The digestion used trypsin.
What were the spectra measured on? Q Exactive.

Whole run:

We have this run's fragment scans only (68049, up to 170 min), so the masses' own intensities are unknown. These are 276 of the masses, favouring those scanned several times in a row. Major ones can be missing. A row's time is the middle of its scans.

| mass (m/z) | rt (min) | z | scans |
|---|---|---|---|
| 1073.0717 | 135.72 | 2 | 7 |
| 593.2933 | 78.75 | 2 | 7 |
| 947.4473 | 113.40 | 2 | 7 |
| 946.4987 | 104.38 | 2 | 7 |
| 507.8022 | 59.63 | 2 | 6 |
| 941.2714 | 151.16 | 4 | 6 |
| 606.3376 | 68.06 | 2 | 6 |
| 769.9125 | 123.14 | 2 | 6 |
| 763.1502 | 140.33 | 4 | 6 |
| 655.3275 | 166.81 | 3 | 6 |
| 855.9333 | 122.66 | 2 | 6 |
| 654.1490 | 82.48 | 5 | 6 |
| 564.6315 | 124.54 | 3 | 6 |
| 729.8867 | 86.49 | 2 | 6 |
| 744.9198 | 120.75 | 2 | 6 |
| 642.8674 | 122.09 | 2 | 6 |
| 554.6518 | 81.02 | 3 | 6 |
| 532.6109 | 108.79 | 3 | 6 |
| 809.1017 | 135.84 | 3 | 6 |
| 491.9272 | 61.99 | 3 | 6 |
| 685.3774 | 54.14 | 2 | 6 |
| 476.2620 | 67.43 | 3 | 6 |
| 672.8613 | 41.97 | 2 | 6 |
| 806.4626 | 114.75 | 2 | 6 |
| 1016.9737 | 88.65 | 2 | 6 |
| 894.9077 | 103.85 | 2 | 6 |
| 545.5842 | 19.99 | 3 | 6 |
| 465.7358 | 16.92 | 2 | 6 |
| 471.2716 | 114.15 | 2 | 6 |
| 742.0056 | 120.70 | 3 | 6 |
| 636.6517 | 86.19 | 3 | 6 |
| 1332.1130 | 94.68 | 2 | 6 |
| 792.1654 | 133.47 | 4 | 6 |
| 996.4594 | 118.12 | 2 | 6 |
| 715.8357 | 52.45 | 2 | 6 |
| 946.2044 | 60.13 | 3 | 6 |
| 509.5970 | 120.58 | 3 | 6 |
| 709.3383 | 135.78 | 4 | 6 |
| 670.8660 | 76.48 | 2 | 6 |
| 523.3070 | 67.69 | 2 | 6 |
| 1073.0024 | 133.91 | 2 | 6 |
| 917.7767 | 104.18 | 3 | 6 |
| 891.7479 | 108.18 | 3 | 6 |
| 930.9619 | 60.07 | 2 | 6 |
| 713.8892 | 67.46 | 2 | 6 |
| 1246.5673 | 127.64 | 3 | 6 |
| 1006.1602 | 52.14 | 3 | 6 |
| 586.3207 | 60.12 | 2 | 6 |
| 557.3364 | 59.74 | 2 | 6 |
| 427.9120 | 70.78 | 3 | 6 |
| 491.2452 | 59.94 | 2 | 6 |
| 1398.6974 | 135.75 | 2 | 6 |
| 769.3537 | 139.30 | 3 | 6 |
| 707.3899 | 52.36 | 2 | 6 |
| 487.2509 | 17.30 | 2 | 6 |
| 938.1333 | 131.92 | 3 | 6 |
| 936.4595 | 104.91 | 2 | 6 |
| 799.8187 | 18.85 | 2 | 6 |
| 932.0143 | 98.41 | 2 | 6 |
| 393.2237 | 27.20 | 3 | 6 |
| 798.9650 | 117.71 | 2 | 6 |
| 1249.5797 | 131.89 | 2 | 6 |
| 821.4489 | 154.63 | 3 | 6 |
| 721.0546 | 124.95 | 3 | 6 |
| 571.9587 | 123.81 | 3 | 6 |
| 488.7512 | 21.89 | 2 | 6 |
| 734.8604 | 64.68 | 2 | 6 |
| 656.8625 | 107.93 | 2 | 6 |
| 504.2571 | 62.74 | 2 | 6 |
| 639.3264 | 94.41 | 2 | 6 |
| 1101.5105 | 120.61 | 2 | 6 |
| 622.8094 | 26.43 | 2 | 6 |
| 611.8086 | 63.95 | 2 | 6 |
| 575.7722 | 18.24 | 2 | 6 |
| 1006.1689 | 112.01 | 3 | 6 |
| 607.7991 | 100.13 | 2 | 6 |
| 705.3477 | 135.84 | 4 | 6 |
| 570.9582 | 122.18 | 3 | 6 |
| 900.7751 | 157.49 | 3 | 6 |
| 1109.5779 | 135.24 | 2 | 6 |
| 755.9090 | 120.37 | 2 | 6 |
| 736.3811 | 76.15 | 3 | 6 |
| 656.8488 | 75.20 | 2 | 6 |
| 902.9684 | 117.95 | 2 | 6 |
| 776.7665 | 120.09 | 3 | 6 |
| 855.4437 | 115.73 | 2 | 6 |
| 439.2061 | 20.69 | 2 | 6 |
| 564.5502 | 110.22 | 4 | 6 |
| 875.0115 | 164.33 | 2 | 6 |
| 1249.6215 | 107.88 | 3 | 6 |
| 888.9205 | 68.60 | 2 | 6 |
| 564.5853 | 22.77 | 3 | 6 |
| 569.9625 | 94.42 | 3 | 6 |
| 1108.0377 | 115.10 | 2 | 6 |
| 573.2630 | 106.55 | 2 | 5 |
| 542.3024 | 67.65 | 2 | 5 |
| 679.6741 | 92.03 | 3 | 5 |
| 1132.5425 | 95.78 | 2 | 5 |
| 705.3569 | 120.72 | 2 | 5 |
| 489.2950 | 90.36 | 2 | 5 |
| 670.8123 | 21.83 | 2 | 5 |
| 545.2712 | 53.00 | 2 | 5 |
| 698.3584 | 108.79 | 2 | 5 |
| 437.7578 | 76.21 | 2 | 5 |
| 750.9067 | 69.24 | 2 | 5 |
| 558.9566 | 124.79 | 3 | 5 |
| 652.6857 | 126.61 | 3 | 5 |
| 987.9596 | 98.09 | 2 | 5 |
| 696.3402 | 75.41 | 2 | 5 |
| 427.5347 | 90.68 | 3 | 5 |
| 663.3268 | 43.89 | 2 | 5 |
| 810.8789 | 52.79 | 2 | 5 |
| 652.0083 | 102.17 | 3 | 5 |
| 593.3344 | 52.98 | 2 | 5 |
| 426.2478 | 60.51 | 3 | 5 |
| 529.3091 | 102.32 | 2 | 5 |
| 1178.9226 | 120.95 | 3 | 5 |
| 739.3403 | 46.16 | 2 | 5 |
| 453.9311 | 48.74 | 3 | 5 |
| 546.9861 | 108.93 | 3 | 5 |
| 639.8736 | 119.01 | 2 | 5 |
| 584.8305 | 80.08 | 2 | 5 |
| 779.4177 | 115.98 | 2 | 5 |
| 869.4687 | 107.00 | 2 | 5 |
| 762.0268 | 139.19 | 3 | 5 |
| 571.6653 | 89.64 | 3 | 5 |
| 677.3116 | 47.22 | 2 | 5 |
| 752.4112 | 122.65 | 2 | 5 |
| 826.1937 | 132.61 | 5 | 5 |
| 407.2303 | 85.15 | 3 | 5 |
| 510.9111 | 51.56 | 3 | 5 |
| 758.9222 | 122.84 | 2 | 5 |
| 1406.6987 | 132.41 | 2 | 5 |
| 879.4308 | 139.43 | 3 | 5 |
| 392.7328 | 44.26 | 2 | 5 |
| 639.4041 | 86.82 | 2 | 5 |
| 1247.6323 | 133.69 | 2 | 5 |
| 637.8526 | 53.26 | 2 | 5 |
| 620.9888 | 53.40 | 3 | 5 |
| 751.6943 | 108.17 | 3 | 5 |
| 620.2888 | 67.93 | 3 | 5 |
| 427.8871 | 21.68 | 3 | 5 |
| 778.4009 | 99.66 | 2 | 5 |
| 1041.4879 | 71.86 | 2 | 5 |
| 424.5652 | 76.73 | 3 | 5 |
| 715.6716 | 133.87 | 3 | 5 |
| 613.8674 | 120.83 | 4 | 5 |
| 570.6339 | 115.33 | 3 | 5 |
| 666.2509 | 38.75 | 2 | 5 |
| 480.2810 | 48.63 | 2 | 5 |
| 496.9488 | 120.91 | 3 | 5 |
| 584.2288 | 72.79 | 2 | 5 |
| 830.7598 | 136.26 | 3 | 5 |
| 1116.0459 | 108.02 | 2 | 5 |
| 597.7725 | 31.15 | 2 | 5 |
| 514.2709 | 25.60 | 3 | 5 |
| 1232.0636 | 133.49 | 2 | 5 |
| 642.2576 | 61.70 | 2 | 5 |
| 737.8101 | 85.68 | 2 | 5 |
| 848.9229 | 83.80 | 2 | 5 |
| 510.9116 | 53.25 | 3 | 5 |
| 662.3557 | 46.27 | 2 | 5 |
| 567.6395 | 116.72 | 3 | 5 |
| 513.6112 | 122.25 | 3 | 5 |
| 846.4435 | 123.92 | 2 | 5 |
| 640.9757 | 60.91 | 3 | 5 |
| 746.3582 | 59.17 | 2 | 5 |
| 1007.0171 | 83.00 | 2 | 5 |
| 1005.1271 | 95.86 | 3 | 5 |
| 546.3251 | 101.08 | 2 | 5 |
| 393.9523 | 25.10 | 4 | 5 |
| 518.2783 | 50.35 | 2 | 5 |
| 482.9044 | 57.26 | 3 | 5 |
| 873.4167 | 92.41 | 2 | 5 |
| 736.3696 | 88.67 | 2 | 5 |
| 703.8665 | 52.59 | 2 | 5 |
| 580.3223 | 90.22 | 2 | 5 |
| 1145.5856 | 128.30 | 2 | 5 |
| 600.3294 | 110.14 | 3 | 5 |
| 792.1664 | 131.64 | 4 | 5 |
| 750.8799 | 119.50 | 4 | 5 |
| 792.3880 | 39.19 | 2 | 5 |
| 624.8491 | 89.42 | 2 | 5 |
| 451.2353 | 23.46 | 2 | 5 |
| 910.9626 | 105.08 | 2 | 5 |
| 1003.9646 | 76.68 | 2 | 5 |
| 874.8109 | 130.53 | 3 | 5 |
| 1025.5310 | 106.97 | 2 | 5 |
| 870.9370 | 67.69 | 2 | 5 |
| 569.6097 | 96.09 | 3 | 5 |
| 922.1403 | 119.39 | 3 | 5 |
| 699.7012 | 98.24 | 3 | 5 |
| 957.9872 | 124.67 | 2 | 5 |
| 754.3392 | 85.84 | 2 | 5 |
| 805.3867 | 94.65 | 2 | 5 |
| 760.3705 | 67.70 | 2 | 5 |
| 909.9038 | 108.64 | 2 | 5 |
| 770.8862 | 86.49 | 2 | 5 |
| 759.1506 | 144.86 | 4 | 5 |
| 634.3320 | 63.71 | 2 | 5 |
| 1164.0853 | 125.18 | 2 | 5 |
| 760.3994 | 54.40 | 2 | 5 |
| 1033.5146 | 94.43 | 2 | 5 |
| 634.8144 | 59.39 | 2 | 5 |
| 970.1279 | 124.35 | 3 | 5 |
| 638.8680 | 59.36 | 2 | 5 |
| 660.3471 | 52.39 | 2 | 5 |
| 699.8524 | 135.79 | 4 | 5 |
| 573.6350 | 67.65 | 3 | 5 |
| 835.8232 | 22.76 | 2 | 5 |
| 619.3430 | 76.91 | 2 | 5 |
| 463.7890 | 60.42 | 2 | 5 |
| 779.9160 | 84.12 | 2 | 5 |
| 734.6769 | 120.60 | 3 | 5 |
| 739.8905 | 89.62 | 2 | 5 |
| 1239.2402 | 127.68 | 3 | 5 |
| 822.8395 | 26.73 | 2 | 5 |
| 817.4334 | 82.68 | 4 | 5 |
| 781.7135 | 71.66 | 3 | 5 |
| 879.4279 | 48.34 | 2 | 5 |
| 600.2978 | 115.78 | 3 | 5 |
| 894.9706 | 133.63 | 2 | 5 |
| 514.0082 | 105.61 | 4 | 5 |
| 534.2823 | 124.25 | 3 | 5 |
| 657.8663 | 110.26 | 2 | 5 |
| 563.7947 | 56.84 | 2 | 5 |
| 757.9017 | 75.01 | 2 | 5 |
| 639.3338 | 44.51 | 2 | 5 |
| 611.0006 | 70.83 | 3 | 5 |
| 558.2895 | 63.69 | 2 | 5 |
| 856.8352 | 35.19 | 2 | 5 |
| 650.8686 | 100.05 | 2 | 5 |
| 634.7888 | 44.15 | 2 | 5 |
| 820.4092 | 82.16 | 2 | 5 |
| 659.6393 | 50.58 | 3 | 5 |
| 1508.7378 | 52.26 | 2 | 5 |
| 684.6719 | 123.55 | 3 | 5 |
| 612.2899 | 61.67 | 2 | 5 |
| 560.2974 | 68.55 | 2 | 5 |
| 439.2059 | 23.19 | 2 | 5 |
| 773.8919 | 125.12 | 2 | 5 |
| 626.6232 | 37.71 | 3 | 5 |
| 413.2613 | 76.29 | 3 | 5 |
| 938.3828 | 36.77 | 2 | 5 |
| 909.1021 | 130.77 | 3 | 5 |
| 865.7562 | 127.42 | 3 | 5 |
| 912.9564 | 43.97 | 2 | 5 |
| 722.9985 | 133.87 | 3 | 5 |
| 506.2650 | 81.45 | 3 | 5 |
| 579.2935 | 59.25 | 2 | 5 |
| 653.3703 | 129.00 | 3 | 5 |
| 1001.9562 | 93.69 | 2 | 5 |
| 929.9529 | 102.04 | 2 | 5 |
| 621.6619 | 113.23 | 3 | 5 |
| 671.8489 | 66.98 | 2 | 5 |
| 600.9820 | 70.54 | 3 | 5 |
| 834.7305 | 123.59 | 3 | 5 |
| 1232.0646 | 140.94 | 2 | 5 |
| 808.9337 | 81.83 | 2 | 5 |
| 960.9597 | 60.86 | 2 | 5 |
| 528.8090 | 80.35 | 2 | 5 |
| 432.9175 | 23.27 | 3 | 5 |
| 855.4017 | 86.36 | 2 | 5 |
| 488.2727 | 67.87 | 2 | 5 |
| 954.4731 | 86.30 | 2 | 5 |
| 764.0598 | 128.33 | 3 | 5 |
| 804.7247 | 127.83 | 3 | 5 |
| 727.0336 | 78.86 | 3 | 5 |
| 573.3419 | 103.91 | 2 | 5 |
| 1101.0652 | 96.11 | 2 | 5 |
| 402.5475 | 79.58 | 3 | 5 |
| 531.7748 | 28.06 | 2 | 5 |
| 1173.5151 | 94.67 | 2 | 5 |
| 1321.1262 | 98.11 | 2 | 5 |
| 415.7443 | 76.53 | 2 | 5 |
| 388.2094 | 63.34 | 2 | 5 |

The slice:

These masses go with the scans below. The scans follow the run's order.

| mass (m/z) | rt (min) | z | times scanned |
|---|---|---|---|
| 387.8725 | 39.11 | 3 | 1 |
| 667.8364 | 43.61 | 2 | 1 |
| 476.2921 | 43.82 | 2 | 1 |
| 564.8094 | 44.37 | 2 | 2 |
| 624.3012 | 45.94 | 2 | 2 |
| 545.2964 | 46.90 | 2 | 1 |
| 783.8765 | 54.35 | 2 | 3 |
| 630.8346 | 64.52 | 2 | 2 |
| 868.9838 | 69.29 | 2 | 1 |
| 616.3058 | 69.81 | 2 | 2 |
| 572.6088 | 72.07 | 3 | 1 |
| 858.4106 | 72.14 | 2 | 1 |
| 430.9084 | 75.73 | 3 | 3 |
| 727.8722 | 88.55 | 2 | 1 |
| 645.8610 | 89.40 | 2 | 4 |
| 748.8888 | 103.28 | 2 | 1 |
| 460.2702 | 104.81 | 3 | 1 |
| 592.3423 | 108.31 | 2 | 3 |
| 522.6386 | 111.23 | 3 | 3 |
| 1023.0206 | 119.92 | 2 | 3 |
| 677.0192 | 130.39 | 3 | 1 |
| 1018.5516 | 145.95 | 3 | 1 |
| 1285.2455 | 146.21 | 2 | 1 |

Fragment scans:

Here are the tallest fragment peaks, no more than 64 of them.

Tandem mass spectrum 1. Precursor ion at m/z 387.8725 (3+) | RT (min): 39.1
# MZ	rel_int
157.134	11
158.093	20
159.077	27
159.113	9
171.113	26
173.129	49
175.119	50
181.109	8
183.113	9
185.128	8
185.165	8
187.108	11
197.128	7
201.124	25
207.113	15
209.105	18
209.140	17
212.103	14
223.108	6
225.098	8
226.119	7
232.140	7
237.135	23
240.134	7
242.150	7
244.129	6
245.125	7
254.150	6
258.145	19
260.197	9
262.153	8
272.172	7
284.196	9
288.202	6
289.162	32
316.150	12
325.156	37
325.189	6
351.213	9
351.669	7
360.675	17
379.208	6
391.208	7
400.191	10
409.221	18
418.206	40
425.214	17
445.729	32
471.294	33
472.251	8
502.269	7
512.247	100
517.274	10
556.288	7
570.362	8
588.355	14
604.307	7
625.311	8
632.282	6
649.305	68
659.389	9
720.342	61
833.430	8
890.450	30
Proposed sequence: ASLGLAHSYSR (confidence 99%)
Annotation: 175.119 y1+, 262.153 y2+, 425.214 y3+, 512.247 y4+, 649.305 y5+, 325.156 y5++, 720.342 y6+, 360.675 y6++, 833.430 y7+, 890.450 y8+, 445.729 y8++, 502.269 y9++, 159.077 b2+, 158.093 y1-NH3+, 245.125 y2-NH3+, 632.282 y5-NH3+, 316.150 y5-H2O++, 351.669 y6-H2O++, 254.150 b3-H2O+, 157.134 int(LA-CO), 171.113 int(LG), 173.129 int(SL-CO), 181.109 int(AH-CO), 183.113 int(SL-H2O), 185.128 int(LA), 201.124 int(SL), 209.105 int(AH), 225.098 int(HS), 240.134 int(SLG-H2O), 242.150 int(GLA), 258.145 int(SLG), 284.196 int(LGL), 379.208 int(GLAH), 409.221 int(LAHS)

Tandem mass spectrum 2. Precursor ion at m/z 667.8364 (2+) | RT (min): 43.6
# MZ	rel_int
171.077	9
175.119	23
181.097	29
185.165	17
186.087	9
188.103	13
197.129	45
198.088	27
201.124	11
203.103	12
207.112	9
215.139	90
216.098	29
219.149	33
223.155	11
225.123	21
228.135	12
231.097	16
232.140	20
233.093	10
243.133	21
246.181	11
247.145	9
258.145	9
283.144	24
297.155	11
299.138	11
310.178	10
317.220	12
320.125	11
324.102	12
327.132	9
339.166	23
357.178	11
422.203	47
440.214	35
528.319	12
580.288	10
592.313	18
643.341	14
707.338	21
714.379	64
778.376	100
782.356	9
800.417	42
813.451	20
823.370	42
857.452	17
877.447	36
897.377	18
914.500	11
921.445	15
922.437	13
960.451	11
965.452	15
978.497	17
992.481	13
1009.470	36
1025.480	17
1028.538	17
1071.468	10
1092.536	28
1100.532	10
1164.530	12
Proposed sequence: EINTVADM(+15.99)QGLK (confidence 98%)
Annotation: 317.220 y3+, 592.313 y5+, 707.338 y6+, 778.376 y7+, 877.447 y8+, 978.497 y9+, 1092.536 y10+, 243.133 b2+, 357.178 b3+, 643.341 y6-CH4SO+, 714.379 y7-CH4SO+, 813.451 y8-CH4SO+, 914.500 y9-CH4SO+, 1028.538 y10-CH4SO+, 225.123 b2-H2O+, 339.166 b3-H2O+, 440.214 b4-H2O+, 215.139 a2+

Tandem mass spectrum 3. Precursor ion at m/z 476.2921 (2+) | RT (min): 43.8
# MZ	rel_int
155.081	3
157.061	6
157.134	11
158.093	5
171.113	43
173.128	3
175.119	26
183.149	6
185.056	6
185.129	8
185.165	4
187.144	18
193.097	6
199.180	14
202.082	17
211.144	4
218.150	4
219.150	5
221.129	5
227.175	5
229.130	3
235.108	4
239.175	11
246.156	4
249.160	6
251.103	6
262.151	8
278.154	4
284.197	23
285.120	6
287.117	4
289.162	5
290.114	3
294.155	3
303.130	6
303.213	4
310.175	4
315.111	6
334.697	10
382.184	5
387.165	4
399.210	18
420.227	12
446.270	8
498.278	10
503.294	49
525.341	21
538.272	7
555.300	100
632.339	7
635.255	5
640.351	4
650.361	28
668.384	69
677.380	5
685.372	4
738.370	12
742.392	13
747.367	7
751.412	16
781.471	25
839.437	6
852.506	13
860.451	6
Proposed sequence: VAILGVHSR (confidence 99%)
Annotation: 175.119 y1+, 262.151 y2+, 399.210 y3+, 498.278 y4+, 555.300 y5+, 278.154 y5++, 668.384 y6+, 334.697 y6++, 781.471 y7+, 852.506 y8+, 171.113 b2+, 284.197 b3+, 158.093 y1-NH3+, 382.184 y3-NH3+, 538.272 y5-NH3+, 157.134 int(AI-CO), 185.129 int(AI), 199.180 int(IL-CO), 227.175 int(IL), 294.155 int(GVH)

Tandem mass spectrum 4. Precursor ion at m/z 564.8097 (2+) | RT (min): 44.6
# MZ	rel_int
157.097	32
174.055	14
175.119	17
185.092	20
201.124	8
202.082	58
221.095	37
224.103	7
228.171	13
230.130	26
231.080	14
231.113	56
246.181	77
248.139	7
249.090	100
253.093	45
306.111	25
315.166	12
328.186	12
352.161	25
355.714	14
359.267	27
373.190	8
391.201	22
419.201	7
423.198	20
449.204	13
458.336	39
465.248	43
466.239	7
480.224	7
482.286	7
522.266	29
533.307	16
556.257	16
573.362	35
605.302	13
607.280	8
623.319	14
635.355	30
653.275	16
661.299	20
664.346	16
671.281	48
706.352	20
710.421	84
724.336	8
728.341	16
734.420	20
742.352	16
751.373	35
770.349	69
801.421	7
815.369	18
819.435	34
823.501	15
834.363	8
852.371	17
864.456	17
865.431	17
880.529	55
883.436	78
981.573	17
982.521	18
Proposed sequence: M(+15.99)TGVHDILVK (confidence 75%)
Annotation: 246.181 y2+, 359.267 y3+, 823.501 y7+, 880.529 y8+, 981.573 y9+, 249.090 b2+, 306.111 b3+, 770.349 b7+, 883.436 b8+, 228.171 y2-H2O+, 482.286 y9-H2O++, 185.092 b2-CH4SO+, 231.080 b2-H2O+, 706.352 b7-CH4SO+, 819.435 b8-CH4SO+, 865.431 b8-H2O+, 221.095 a2+, 742.352 a7+, 352.161 int(VHD), 465.248 int(VHDI)

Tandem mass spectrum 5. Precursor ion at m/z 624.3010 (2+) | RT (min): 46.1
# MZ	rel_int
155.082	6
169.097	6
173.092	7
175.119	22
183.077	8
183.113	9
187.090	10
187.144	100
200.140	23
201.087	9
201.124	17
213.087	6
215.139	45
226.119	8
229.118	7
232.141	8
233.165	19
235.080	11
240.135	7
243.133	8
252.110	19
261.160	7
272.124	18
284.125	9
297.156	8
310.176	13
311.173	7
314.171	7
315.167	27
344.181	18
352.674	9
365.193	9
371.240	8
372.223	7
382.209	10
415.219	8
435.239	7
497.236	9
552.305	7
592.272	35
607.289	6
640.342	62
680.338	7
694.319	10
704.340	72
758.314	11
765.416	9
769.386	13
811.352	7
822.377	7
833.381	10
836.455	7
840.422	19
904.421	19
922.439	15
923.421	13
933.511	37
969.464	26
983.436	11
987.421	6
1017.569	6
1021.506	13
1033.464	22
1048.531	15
Proposed sequence: TLEAEPGDM(+15.99)IR (confidence 99%)
Annotation: 175.119 y1+, 435.239 y3+, 607.289 y5+, 704.340 y6+, 352.674 y6++, 833.381 y7+, 904.421 y8+, 1033.464 y9+, 215.139 b2+, 344.181 b3+, 415.219 b4+, 371.240 y3-CH4SO+, 640.342 y6-CH4SO+, 769.386 y7-CH4SO+, 840.422 y8-CH4SO+, 969.464 y9-CH4SO+, 187.144 a2+, 284.125 int(EPG), 314.171 int(LEA)

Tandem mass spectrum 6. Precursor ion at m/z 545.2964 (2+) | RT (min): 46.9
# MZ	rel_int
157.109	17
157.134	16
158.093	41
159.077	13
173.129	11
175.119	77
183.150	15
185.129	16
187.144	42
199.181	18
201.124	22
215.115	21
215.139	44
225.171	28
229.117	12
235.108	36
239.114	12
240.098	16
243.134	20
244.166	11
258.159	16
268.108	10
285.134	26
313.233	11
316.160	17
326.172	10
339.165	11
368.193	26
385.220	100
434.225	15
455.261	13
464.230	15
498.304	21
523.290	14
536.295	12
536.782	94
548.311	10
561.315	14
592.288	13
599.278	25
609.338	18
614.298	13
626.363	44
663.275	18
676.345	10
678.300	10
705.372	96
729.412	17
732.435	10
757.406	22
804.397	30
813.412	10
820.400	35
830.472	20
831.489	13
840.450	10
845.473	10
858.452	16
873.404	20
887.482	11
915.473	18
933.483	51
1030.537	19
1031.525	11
Proposed sequence: RLDLQMTGR (confidence 99%)
Annotation: 175.119 y1+, 464.230 y4+, 592.288 y5+, 705.372 y6+, 820.400 y7+, 933.483 y8+, 385.220 b3+, 498.304 b4+, 626.363 b5+, 757.406 b6+, 858.452 b7+, 915.473 b8+, 157.109 y1-H2O+, 158.093 y1-NH3+, 215.115 y2-NH3+, 316.160 y3-NH3+, 368.193 b3-NH3+, 609.338 b5-NH3+, 729.412 a6+, 887.482 a8+, 536.295 p-H2O++, 536.782 p-NH3++, 159.077 int(TG), 201.124 int(LD-CO), 229.117 int(LD)

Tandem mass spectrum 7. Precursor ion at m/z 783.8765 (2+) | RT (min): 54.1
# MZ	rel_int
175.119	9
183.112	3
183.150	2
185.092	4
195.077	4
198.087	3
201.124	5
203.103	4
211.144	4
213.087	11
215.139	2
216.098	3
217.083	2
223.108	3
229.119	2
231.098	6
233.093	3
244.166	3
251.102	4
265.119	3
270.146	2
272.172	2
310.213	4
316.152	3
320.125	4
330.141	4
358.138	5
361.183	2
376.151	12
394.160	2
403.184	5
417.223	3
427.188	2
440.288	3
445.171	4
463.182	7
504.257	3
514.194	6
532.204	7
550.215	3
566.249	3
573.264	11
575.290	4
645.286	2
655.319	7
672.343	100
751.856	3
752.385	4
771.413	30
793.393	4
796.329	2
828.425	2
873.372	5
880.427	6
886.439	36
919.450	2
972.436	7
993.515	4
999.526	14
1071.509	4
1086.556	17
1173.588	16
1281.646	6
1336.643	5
Proposed sequence: ETYSSLGVPANSN(+0.98)AR (confidence 75%) or ETYSSLGVPAN(+0.98)SNAR (confidence 10%)
Annotation, taking the likeliest candidate: 175.119 y1+, 361.183 y3+, 886.439 y9+, 999.526 y10+, 1086.556 y11+, 1173.588 y12+, 1336.643 y13+, 231.098 b2+, 394.160 b3+, 213.087 b2-H2O+, 376.151 b3-H2O+, 463.182 b4-H2O+, 550.215 b5-H2O+, 203.103 a2+

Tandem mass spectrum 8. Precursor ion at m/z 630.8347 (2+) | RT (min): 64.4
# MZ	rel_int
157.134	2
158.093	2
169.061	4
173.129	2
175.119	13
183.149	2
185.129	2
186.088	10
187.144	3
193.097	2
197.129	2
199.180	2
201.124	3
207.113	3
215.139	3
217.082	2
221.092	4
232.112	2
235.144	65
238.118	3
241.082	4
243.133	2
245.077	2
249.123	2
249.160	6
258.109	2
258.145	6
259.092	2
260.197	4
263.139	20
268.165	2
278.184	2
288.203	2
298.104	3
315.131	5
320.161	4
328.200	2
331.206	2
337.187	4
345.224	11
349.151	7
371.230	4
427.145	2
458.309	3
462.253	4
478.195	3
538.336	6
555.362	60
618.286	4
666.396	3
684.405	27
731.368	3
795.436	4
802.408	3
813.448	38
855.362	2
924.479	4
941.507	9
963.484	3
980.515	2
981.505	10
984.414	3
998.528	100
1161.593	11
Proposed sequence: VYGQEEPLGLR (confidence 99%)
Annotation: 175.119 y1+, 288.203 y2+, 345.224 y3+, 458.309 y4+, 555.362 y5+, 278.184 y5++, 684.405 y6+, 813.448 y7+, 941.507 y8+, 998.528 y9+, 1161.593 y10+, 263.139 b2+, 320.161 b3+, 158.093 y1-NH3+, 328.200 y3-NH3+, 538.336 y5-NH3+, 666.396 y6-H2O+, 795.436 y7-H2O+, 924.479 y8-NH3+, 462.253 y8-H2O++, 980.515 y9-H2O+, 981.505 y9-NH3+, 235.144 a2+, 186.088 int(GQ), 193.097 int(YG-CO), 221.092 int(YG), 241.082 int(EE-H2O), 258.109 int(QE), 259.092 int(EE), 268.165 int(PLG), 315.131 int(GQE), 349.151 int(YGQ), 478.195 int(YGQE)

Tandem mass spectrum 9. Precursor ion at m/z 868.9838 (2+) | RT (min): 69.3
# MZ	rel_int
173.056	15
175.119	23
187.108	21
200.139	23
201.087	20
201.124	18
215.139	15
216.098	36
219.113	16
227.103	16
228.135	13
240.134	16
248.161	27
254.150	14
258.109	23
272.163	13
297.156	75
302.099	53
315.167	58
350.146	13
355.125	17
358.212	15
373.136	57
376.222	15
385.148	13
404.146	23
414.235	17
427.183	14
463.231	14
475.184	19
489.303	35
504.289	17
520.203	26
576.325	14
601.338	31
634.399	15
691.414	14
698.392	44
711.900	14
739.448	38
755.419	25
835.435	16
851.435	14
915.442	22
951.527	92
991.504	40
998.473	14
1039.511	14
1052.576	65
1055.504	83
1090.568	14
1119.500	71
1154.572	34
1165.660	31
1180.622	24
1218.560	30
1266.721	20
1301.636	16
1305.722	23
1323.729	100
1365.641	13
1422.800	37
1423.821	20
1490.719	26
Proposed sequence: VSQVGTLTPDHIIQTK (confidence 99%)
Annotation: 248.161 y2+, 376.222 y3+, 489.303 y4+, 739.448 y6+, 951.527 y8+, 1052.576 y9+, 1165.660 y10+, 1323.729 y12+, 1422.800 y13+, 711.900 y13++, 187.108 b2+, 315.167 b3+, 414.235 b4+, 358.212 y3-H2O+, 1305.722 y12-H2O+, 297.156 b3-H2O+, 254.150 int(GTL-H2O), 272.163 int(GTL), 350.146 int(PDH), 463.231 int(PDHI)

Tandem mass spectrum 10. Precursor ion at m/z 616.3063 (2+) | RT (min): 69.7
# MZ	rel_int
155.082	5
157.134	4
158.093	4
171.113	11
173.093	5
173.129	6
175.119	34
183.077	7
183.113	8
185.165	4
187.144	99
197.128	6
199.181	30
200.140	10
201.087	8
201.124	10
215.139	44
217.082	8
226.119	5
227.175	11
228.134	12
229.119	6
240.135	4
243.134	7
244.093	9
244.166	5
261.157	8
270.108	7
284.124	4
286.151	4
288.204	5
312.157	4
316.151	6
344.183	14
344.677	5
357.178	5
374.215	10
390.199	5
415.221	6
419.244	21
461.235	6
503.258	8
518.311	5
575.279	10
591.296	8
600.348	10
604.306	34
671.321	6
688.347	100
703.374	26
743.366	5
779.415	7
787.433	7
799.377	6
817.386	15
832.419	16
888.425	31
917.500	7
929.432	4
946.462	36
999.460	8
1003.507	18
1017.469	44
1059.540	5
Compared with scan 5, the neutral mass is about 15.99 Da lighter. The peaks in common include that scan's b2+, b3+, b4+ and y1+. Shifted by that mass, divided by the ion's charge: scan 5's y3+ to 419.244, y5+ to 591.296, y6+ to 688.347, y6++ to 344.677, y7+ to 817.386.
Proposed sequence: TLEAEPGDMIR (confidence 99%)
Annotation: 175.119 y1+, 288.204 y2+, 419.244 y3+, 591.296 y5+, 688.347 y6+, 344.677 y6++, 817.386 y7+, 888.425 y8+, 1017.469 y9+, 215.139 b2+, 344.183 b3+, 415.221 b4+, 158.093 y1-NH3+, 671.321 y6-NH3+, 799.377 y7-H2O+, 999.460 y9-H2O+, 197.128 b2-H2O+, 187.144 a2+, 155.082 int(PG), 173.093 int(EA-CO), 183.077 int(EA-H2O), 201.087 int(EA), 243.134 int(LE), 270.108 int(PGD), 284.124 int(EPG)

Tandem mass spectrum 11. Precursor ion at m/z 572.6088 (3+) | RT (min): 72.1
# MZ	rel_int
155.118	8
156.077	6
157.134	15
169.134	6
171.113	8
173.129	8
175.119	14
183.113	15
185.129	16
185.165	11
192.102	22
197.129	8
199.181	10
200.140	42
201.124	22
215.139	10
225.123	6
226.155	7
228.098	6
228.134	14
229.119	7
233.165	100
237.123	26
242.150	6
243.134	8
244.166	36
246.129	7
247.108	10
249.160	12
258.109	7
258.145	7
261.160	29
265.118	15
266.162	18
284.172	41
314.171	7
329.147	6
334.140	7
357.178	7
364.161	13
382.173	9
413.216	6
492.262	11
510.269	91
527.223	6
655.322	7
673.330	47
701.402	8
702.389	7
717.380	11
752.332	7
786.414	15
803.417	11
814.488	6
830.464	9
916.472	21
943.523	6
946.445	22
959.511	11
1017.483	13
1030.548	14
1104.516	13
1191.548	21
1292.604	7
Proposed sequence: FLYTSSAC(+57.02)IYPEHK (confidence 99%)
Annotation: 284.172 y2+, 413.216 y3+, 510.269 y4+, 673.330 y5+, 786.414 y6+, 946.445 y7+, 1017.483 y8+, 1104.516 y9+, 1191.548 y10+, 1292.604 y11+, 261.160 b2+, 266.162 y2-H2O+, 492.262 y4-H2O+, 655.322 y5-H2O+, 233.165 a2+, 237.123 int(YT-CO), 247.108 int(YT-H2O), 265.118 int(YT), 364.161 int(PEH), 527.223 int(YPEH)

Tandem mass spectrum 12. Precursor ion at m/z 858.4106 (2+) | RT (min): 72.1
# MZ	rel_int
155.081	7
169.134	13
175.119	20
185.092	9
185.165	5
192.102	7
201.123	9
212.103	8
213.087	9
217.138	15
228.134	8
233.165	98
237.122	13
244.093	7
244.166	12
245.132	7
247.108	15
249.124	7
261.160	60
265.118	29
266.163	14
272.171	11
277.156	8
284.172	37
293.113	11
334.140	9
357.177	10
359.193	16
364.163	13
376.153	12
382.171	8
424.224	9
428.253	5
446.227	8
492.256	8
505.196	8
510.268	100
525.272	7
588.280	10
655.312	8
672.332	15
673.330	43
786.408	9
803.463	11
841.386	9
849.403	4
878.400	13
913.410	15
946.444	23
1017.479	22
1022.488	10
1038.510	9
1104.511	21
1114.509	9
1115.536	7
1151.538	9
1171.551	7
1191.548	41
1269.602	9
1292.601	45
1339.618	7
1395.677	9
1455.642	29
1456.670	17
The same neutral mass as scan 11, in a different charge state and at about the same time. Recurring here: that scan's y4+, y5+, y6+, y7+, y8+, y9+, y10+ and y11+.
Proposed sequence: FLYTSSAC(+57.02)IYPEHK (confidence 99%)
Annotation: 284.172 y2+, 510.268 y4+, 673.330 y5+, 786.408 y6+, 946.444 y7+, 1017.479 y8+, 1104.511 y9+, 1191.548 y10+, 1292.601 y11+, 1455.642 y12+, 261.160 b2+, 424.224 b3+, 525.272 b4+, 266.163 y2-H2O+, 492.256 y4-H2O+, 655.312 y5-H2O+, 233.165 a2+, 849.403 p-H2O++, 237.122 int(YT-CO), 247.108 int(YT-H2O), 265.118 int(YT), 277.156 int(LY), 364.163 int(PEH)

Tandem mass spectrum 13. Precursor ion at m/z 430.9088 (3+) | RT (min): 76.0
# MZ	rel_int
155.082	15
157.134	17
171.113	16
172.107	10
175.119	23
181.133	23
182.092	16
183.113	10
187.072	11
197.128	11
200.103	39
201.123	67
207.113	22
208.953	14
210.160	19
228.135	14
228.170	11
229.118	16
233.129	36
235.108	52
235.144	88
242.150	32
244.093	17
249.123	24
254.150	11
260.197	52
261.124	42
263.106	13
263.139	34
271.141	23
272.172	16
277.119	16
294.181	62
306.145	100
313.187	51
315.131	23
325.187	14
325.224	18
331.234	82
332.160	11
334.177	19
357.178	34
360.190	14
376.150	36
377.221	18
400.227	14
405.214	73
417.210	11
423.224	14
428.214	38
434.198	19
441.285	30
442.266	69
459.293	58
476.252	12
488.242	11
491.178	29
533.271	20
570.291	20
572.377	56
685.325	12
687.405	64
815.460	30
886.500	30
Proposed sequence: AAYVAGADLQALK (confidence 99%)
Annotation: 260.197 y2+, 331.234 y3+, 459.293 y4+, 572.377 y5+, 687.405 y6+, 815.460 y8+, 886.500 y9+, 306.145 b3+, 405.214 b4+, 476.252 b5+, 533.271 b6+, 441.285 y4-H2O+, 442.266 y4-NH3+, 377.221 a4+, 200.103 int(AGA), 228.135 int(VAG), 244.093 int(GAD), 313.187 int(LQA), 315.131 int(AGAD), 334.177 int(AYV), 357.178 int(DLQ), 428.214 int(ADLQ)

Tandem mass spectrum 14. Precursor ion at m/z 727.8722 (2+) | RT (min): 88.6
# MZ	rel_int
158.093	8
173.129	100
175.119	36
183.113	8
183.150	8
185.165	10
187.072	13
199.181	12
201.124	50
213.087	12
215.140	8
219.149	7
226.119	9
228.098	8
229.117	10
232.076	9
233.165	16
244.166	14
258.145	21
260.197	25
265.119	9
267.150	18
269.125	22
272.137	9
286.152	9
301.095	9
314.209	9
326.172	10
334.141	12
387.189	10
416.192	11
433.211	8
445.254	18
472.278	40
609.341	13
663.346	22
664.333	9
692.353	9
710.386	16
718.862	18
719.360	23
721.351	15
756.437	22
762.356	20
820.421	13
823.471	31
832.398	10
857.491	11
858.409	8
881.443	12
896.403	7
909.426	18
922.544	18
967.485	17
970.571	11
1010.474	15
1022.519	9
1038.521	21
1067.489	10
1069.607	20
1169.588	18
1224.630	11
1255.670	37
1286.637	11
Proposed sequence: ERFLFGMEGVNR (confidence 99%)
Annotation: 175.119 y1+, 445.254 y4+, 762.356 y7+, 909.426 y8+, 1022.519 y9+, 1169.588 y10+, 663.346 y11++, 286.152 b2+, 433.211 b3+, 881.443 b7+, 1010.474 b8+, 1067.489 b9+, 158.093 y1-NH3+, 272.137 y2-NH3+, 269.125 b2-NH3+, 416.192 b3-NH3+, 718.862 p-H2O++, 719.360 p-NH3++

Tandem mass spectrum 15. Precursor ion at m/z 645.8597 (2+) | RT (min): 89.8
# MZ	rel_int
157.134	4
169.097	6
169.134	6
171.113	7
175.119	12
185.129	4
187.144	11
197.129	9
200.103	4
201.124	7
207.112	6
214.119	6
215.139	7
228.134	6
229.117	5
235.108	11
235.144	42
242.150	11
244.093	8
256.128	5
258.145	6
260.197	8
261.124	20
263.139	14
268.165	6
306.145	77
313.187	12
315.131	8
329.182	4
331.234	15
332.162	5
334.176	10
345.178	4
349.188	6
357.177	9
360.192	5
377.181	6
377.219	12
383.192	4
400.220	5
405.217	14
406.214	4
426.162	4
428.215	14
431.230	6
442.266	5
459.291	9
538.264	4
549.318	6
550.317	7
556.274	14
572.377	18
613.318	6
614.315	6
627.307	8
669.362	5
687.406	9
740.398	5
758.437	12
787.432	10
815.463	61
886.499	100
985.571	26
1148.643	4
The same neutral mass as scan 13, at another charge, but 14 min later. Shared peaks include scan 13's b4+, y2+, y3+, y4+, y5+, y6+, y8+ and y9+.
Proposed sequence: AAYVAGADLQALK (confidence 99%)
Annotation: 260.197 y2+, 331.234 y3+, 459.291 y4+, 572.377 y5+, 687.406 y6+, 758.437 y7+, 815.463 y8+, 886.499 y9+, 985.571 y10+, 1148.643 y11+, 306.145 b3+, 405.217 b4+, 442.266 y4-NH3+, 377.219 a4+, 157.134 int(AL-CO), 171.113 int(VA), 185.129 int(AL), 200.103 int(QA), 201.124 int(DL-CO), 207.112 int(AY-CO), 228.134 int(VAG), 229.117 int(DL), 235.108 int(AY), 235.144 int(YV-CO), 242.150 int(LQ), 244.093 int(GAD), 263.139 int(YV), 313.187 int(LQA), 315.131 int(AGAD), 334.176 int(AYV), 357.177 int(DLQ), 428.215 int(ADLQ)

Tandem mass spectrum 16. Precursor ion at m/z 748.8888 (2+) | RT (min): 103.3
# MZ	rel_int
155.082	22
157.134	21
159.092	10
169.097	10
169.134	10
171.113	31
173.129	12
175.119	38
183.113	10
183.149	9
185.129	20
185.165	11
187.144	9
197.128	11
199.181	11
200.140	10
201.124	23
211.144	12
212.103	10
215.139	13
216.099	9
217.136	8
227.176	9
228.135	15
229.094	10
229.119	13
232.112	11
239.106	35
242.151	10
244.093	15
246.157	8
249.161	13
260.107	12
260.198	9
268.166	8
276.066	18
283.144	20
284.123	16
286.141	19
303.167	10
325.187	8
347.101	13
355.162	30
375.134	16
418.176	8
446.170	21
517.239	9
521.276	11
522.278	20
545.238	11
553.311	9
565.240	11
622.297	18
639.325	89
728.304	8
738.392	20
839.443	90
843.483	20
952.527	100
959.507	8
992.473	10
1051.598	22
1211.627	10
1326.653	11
Proposed sequence: VADC(+57.02)VITVPGFYR (confidence 99%)
Annotation: 175.119 y1+, 639.325 y5+, 738.392 y6+, 839.443 y7+, 952.527 y8+, 1051.598 y9+, 1211.627 y10+, 1326.653 y11+, 171.113 b2+, 286.141 b3+, 446.170 b4+, 545.238 b5+, 622.297 y5-NH3+, 418.176 a4+, 155.082 int(PG), 169.134 int(VP-CO), 173.129 int(TV-CO), 183.113 int(TV-H2O), 187.144 int(IT-CO), 197.128 int(VP), 201.124 int(TV), 215.139 int(IT), 232.112 int(C(+57.02)V-CO), 260.107 int(C(+57.02)V), 276.066 int(DC(+57.02)), 347.101 int(ADC(+57.02)), 375.134 int(DC(+57.02)V)

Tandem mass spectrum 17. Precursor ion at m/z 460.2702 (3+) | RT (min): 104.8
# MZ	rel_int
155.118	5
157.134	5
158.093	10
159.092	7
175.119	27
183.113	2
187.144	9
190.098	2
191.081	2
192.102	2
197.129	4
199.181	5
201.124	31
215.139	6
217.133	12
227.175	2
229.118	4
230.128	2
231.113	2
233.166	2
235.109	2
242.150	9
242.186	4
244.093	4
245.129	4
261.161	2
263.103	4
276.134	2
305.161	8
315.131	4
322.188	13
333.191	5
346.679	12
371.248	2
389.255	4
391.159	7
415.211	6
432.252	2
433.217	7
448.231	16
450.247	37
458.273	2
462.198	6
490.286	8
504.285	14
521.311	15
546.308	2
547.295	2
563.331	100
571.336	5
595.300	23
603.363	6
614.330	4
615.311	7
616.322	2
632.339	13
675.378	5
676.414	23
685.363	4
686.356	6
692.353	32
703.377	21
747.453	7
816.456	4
Proposed sequence: KLFDQAIIQFR (confidence 99%)
Annotation: 175.119 y1+, 322.188 y2+, 450.247 y3+, 563.331 y4+, 676.414 y5+, 747.453 y6+, 242.186 b2+, 389.255 b3+, 504.285 b4+, 632.339 b5+, 703.377 b6+, 816.456 b7+, 158.093 y1-NH3+, 305.161 y2-NH3+, 433.217 y3-NH3+, 546.308 y4-NH3+, 371.248 b3-H2O+, 614.330 b5-H2O+, 615.311 b5-NH3+, 685.363 b6-H2O+, 686.356 b6-NH3+, 199.181 int(II-CO), 227.175 int(II), 233.166 int(LF-CO), 235.109 int(FD-CO), 242.150 int(IQ), 244.093 int(DQ), 261.161 int(LF), 263.103 int(FD), 276.134 int(QF), 315.131 int(DQA), 391.159 int(FDQ), 462.198 int(FDQA)

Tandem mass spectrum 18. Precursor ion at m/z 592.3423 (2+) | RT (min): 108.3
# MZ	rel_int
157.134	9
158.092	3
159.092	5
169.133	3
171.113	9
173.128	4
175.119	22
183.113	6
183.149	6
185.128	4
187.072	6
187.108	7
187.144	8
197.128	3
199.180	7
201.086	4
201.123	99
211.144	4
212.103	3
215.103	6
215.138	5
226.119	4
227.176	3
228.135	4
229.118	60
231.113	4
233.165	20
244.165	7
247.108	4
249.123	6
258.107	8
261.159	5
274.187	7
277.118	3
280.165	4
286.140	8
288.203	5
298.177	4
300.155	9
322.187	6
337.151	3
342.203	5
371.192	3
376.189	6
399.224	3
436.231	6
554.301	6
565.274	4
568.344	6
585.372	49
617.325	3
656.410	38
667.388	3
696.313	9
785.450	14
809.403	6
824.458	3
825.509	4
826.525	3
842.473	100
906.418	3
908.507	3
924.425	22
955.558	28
Proposed sequence: unknown

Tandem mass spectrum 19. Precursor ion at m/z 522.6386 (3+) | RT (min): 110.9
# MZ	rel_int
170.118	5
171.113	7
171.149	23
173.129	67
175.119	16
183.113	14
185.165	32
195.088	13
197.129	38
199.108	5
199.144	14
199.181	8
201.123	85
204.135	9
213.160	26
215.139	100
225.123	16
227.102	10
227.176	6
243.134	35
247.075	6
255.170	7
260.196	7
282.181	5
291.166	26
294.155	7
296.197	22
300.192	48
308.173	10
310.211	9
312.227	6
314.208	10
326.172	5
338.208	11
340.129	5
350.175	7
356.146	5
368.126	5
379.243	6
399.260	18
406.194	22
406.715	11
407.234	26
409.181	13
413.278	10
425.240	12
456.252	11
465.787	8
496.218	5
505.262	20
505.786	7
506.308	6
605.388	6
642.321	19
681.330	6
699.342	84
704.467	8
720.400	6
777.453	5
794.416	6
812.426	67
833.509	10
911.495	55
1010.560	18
Proposed sequence: no reliable match

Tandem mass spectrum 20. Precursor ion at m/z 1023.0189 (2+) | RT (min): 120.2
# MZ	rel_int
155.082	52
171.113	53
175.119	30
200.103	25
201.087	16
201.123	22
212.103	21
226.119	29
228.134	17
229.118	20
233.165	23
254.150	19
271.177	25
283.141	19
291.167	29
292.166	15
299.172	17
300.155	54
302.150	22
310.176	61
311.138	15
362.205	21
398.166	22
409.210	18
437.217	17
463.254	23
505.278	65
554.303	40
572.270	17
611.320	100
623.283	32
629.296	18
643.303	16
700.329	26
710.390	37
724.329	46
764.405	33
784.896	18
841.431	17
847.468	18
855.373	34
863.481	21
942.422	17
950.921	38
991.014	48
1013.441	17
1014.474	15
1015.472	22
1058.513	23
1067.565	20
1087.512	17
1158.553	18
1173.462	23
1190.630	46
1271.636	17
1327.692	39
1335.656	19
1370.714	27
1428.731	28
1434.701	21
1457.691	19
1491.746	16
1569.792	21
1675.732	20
Proposed sequence: GLEIGM(+15.99)THGYFLVGPFYK (confidence 99%)
Annotation: 310.176 y2+, 554.303 y4+, 611.320 y5+, 710.390 y6+, 1190.630 y10+, 1327.692 y11+, 1428.731 y12+, 171.113 b2+, 300.155 b3+, 1335.656 b12+, 1434.701 b13+, 1491.746 b14+, 292.166 y2-H2O+, 700.329 b7-H2O+, 1158.553 b11-CH4SO+, 1370.714 b13-CH4SO+, 991.014 p-CH4SO++, 254.150 int(VGP), 302.150 int(GPF)

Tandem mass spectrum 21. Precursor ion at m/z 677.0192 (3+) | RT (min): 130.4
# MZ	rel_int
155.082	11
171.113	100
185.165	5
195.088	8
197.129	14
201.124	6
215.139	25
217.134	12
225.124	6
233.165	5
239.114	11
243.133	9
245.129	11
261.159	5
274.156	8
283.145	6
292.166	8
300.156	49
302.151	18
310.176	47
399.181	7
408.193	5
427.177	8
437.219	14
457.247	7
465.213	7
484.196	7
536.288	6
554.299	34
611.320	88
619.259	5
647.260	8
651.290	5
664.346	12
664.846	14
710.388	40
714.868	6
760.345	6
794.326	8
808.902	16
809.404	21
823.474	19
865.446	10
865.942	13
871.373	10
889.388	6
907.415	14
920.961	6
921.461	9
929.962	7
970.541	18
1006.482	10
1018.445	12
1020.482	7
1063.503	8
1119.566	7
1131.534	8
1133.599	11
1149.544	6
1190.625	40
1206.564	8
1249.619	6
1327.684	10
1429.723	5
Relative to scan 20, this peptide measures about 15.99 Da lighter. Recurring here: that scan's b2+, b3+, y2+, y4+, y5+, y6+, y10+ and y11+.
Proposed sequence: GLEIGMTHGYFLVGPFYK (confidence 99%)
Annotation: 310.176 y2+, 457.247 y3+, 554.299 y4+, 611.320 y5+, 710.388 y6+, 823.474 y7+, 970.541 y8+, 1133.599 y9+, 1190.625 y10+, 1327.684 y11+, 664.346 y11++, 714.868 y12++, 808.902 y14++, 865.446 y15++, 929.962 y16++, 171.113 b2+, 300.156 b3+, 1206.564 b11+, 292.166 y2-H2O+, 536.288 y4-H2O+, 920.961 y16-H2O++, 155.082 int(GP), 195.088 int(HG), 215.139 int(LE-CO), 217.134 int(PF-CO), 225.124 int(LE-H2O), 233.165 int(FL-CO), 239.114 int(TH), 243.133 int(LE), 245.129 int(PF), 261.159 int(FL), 302.151 int(GPF), 408.193 int(PFY), 427.177 int(GMTH), 465.213 int(GPFY), 664.846 y11++ isotope, 809.404 y14++ isotope, 865.942 y15++ isotope, 921.461 y16-H2O++ isotope

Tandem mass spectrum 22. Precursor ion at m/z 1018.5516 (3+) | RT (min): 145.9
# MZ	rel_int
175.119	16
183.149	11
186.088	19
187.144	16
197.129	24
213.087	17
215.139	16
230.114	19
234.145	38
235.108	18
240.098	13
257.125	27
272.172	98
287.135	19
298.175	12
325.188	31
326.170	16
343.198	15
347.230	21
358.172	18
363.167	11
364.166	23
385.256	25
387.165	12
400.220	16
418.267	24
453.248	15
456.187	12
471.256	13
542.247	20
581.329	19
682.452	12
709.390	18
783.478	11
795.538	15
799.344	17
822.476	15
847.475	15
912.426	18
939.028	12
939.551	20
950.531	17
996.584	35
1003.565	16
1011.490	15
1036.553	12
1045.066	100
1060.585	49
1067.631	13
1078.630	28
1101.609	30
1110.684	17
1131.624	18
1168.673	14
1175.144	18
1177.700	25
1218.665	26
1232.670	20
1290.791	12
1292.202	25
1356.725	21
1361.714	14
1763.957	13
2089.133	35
Proposed sequence: LTQGAFSFLPDLTDEQIVKQIQYAISK (confidence 99%)
Annotation: 234.145 y2+, 347.230 y3+, 418.267 y4+, 581.329 y5+, 709.390 y6+, 822.476 y7+, 950.531 y8+, 1078.630 y9+, 1177.700 y10+, 1290.791 y11+, 1763.957 y15+, 939.028 y16++, 2089.133 y18+, 1045.066 y18++, 1101.609 y19++, 1175.144 y20++, 1218.665 y21++, 1292.202 y22++, 215.139 b2+, 343.198 b3+, 400.220 b4+, 471.256 b5+, 1036.553 y18-NH3++, 197.129 b2-H2O+, 325.188 b3-H2O+, 326.170 b3-NH3+, 453.248 b5-H2O+, 187.144 a2+, 186.088 int(QG), 213.087 int(PD), 230.114 int(TQ), 235.108 int(FS), 257.125 int(QGA), 287.135 int(TQG), 358.172 int(TQGA), 363.167 int(QYA), 542.247 int(PDLTD)

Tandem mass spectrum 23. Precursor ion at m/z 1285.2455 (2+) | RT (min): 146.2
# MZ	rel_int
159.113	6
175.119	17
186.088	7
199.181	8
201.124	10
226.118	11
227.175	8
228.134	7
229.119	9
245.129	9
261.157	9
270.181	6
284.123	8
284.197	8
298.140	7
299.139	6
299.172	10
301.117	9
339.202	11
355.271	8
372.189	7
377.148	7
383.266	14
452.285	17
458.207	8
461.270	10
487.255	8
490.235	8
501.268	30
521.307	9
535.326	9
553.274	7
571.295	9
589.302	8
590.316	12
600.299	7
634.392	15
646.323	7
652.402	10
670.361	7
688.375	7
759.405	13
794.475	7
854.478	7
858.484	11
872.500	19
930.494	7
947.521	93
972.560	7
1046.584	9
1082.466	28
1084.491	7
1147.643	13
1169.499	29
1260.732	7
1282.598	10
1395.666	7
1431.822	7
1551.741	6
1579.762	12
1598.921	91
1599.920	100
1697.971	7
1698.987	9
Proposed sequence: LLGVLSM(+15.99)AAVPAGLITVPFIESINK (confidence 99%)
Annotation: 261.157 y2+, 461.270 y4+, 590.316 y5+, 947.521 y8+, 1046.584 y9+, 1147.643 y10+, 1260.732 y11+, 1598.921 y15+, 1697.971 y16+, 227.175 b2+, 284.197 b3+, 383.266 b4+, 872.500 b9+, 930.494 y8-NH3+, 854.478 b9-H2O+, 199.181 a2+, 355.271 a4+, 226.118 int(PAG), 270.181 int(LGV), 339.202 int(AAVP), 377.148 int(SM(+15.99)AA), 452.285 int(PAGLI), 487.255 int(PFIE), 1599.920 y15+ isotope, 1698.987 y16+ isotope

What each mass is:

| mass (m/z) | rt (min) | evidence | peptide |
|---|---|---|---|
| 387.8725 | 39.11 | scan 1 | ASLGLAHSYSR |
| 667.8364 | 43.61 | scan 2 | EINTVADM(+15.99)QGLK |
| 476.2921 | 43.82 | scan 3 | VAILGVHSR |
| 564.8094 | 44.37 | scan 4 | M(+15.99)TGVHDILVK (uncertain) |
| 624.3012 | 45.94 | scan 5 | TLEAEPGDM(+15.99)IR |
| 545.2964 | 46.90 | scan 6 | RLDLQMTGR |
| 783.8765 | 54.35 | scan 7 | ETYSSLGVPANSN(+0.98)AR (site uncertain) |
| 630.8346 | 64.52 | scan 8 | VYGQEEPLGLR |
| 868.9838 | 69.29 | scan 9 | VSQVGTLTPDHIIQTK |
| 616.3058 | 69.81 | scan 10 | TLEAEPGDMIR |
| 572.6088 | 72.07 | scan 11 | FLYTSSAC(+57.02)IYPEHK |
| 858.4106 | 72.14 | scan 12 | FLYTSSAC(+57.02)IYPEHK |
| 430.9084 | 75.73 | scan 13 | AAYVAGADLQALK |
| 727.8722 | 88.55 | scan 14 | ERFLFGMEGVNR |
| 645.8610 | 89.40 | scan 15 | AAYVAGADLQALK |
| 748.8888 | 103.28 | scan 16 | VADC(+57.02)VITVPGFYR |
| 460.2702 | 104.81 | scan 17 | KLFDQAIIQFR |
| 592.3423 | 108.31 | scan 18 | no label |
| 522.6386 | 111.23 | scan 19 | no label |
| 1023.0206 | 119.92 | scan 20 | GLEIGM(+15.99)THGYFLVGPFYK |
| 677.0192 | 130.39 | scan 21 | GLEIGMTHGYFLVGPFYK |
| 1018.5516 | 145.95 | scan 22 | LTQGAFSFLPDLTDEQIVKQIQYAISK |
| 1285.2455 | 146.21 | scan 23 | LLGVLSM(+15.99)AAVPAGLITVPFIESINK |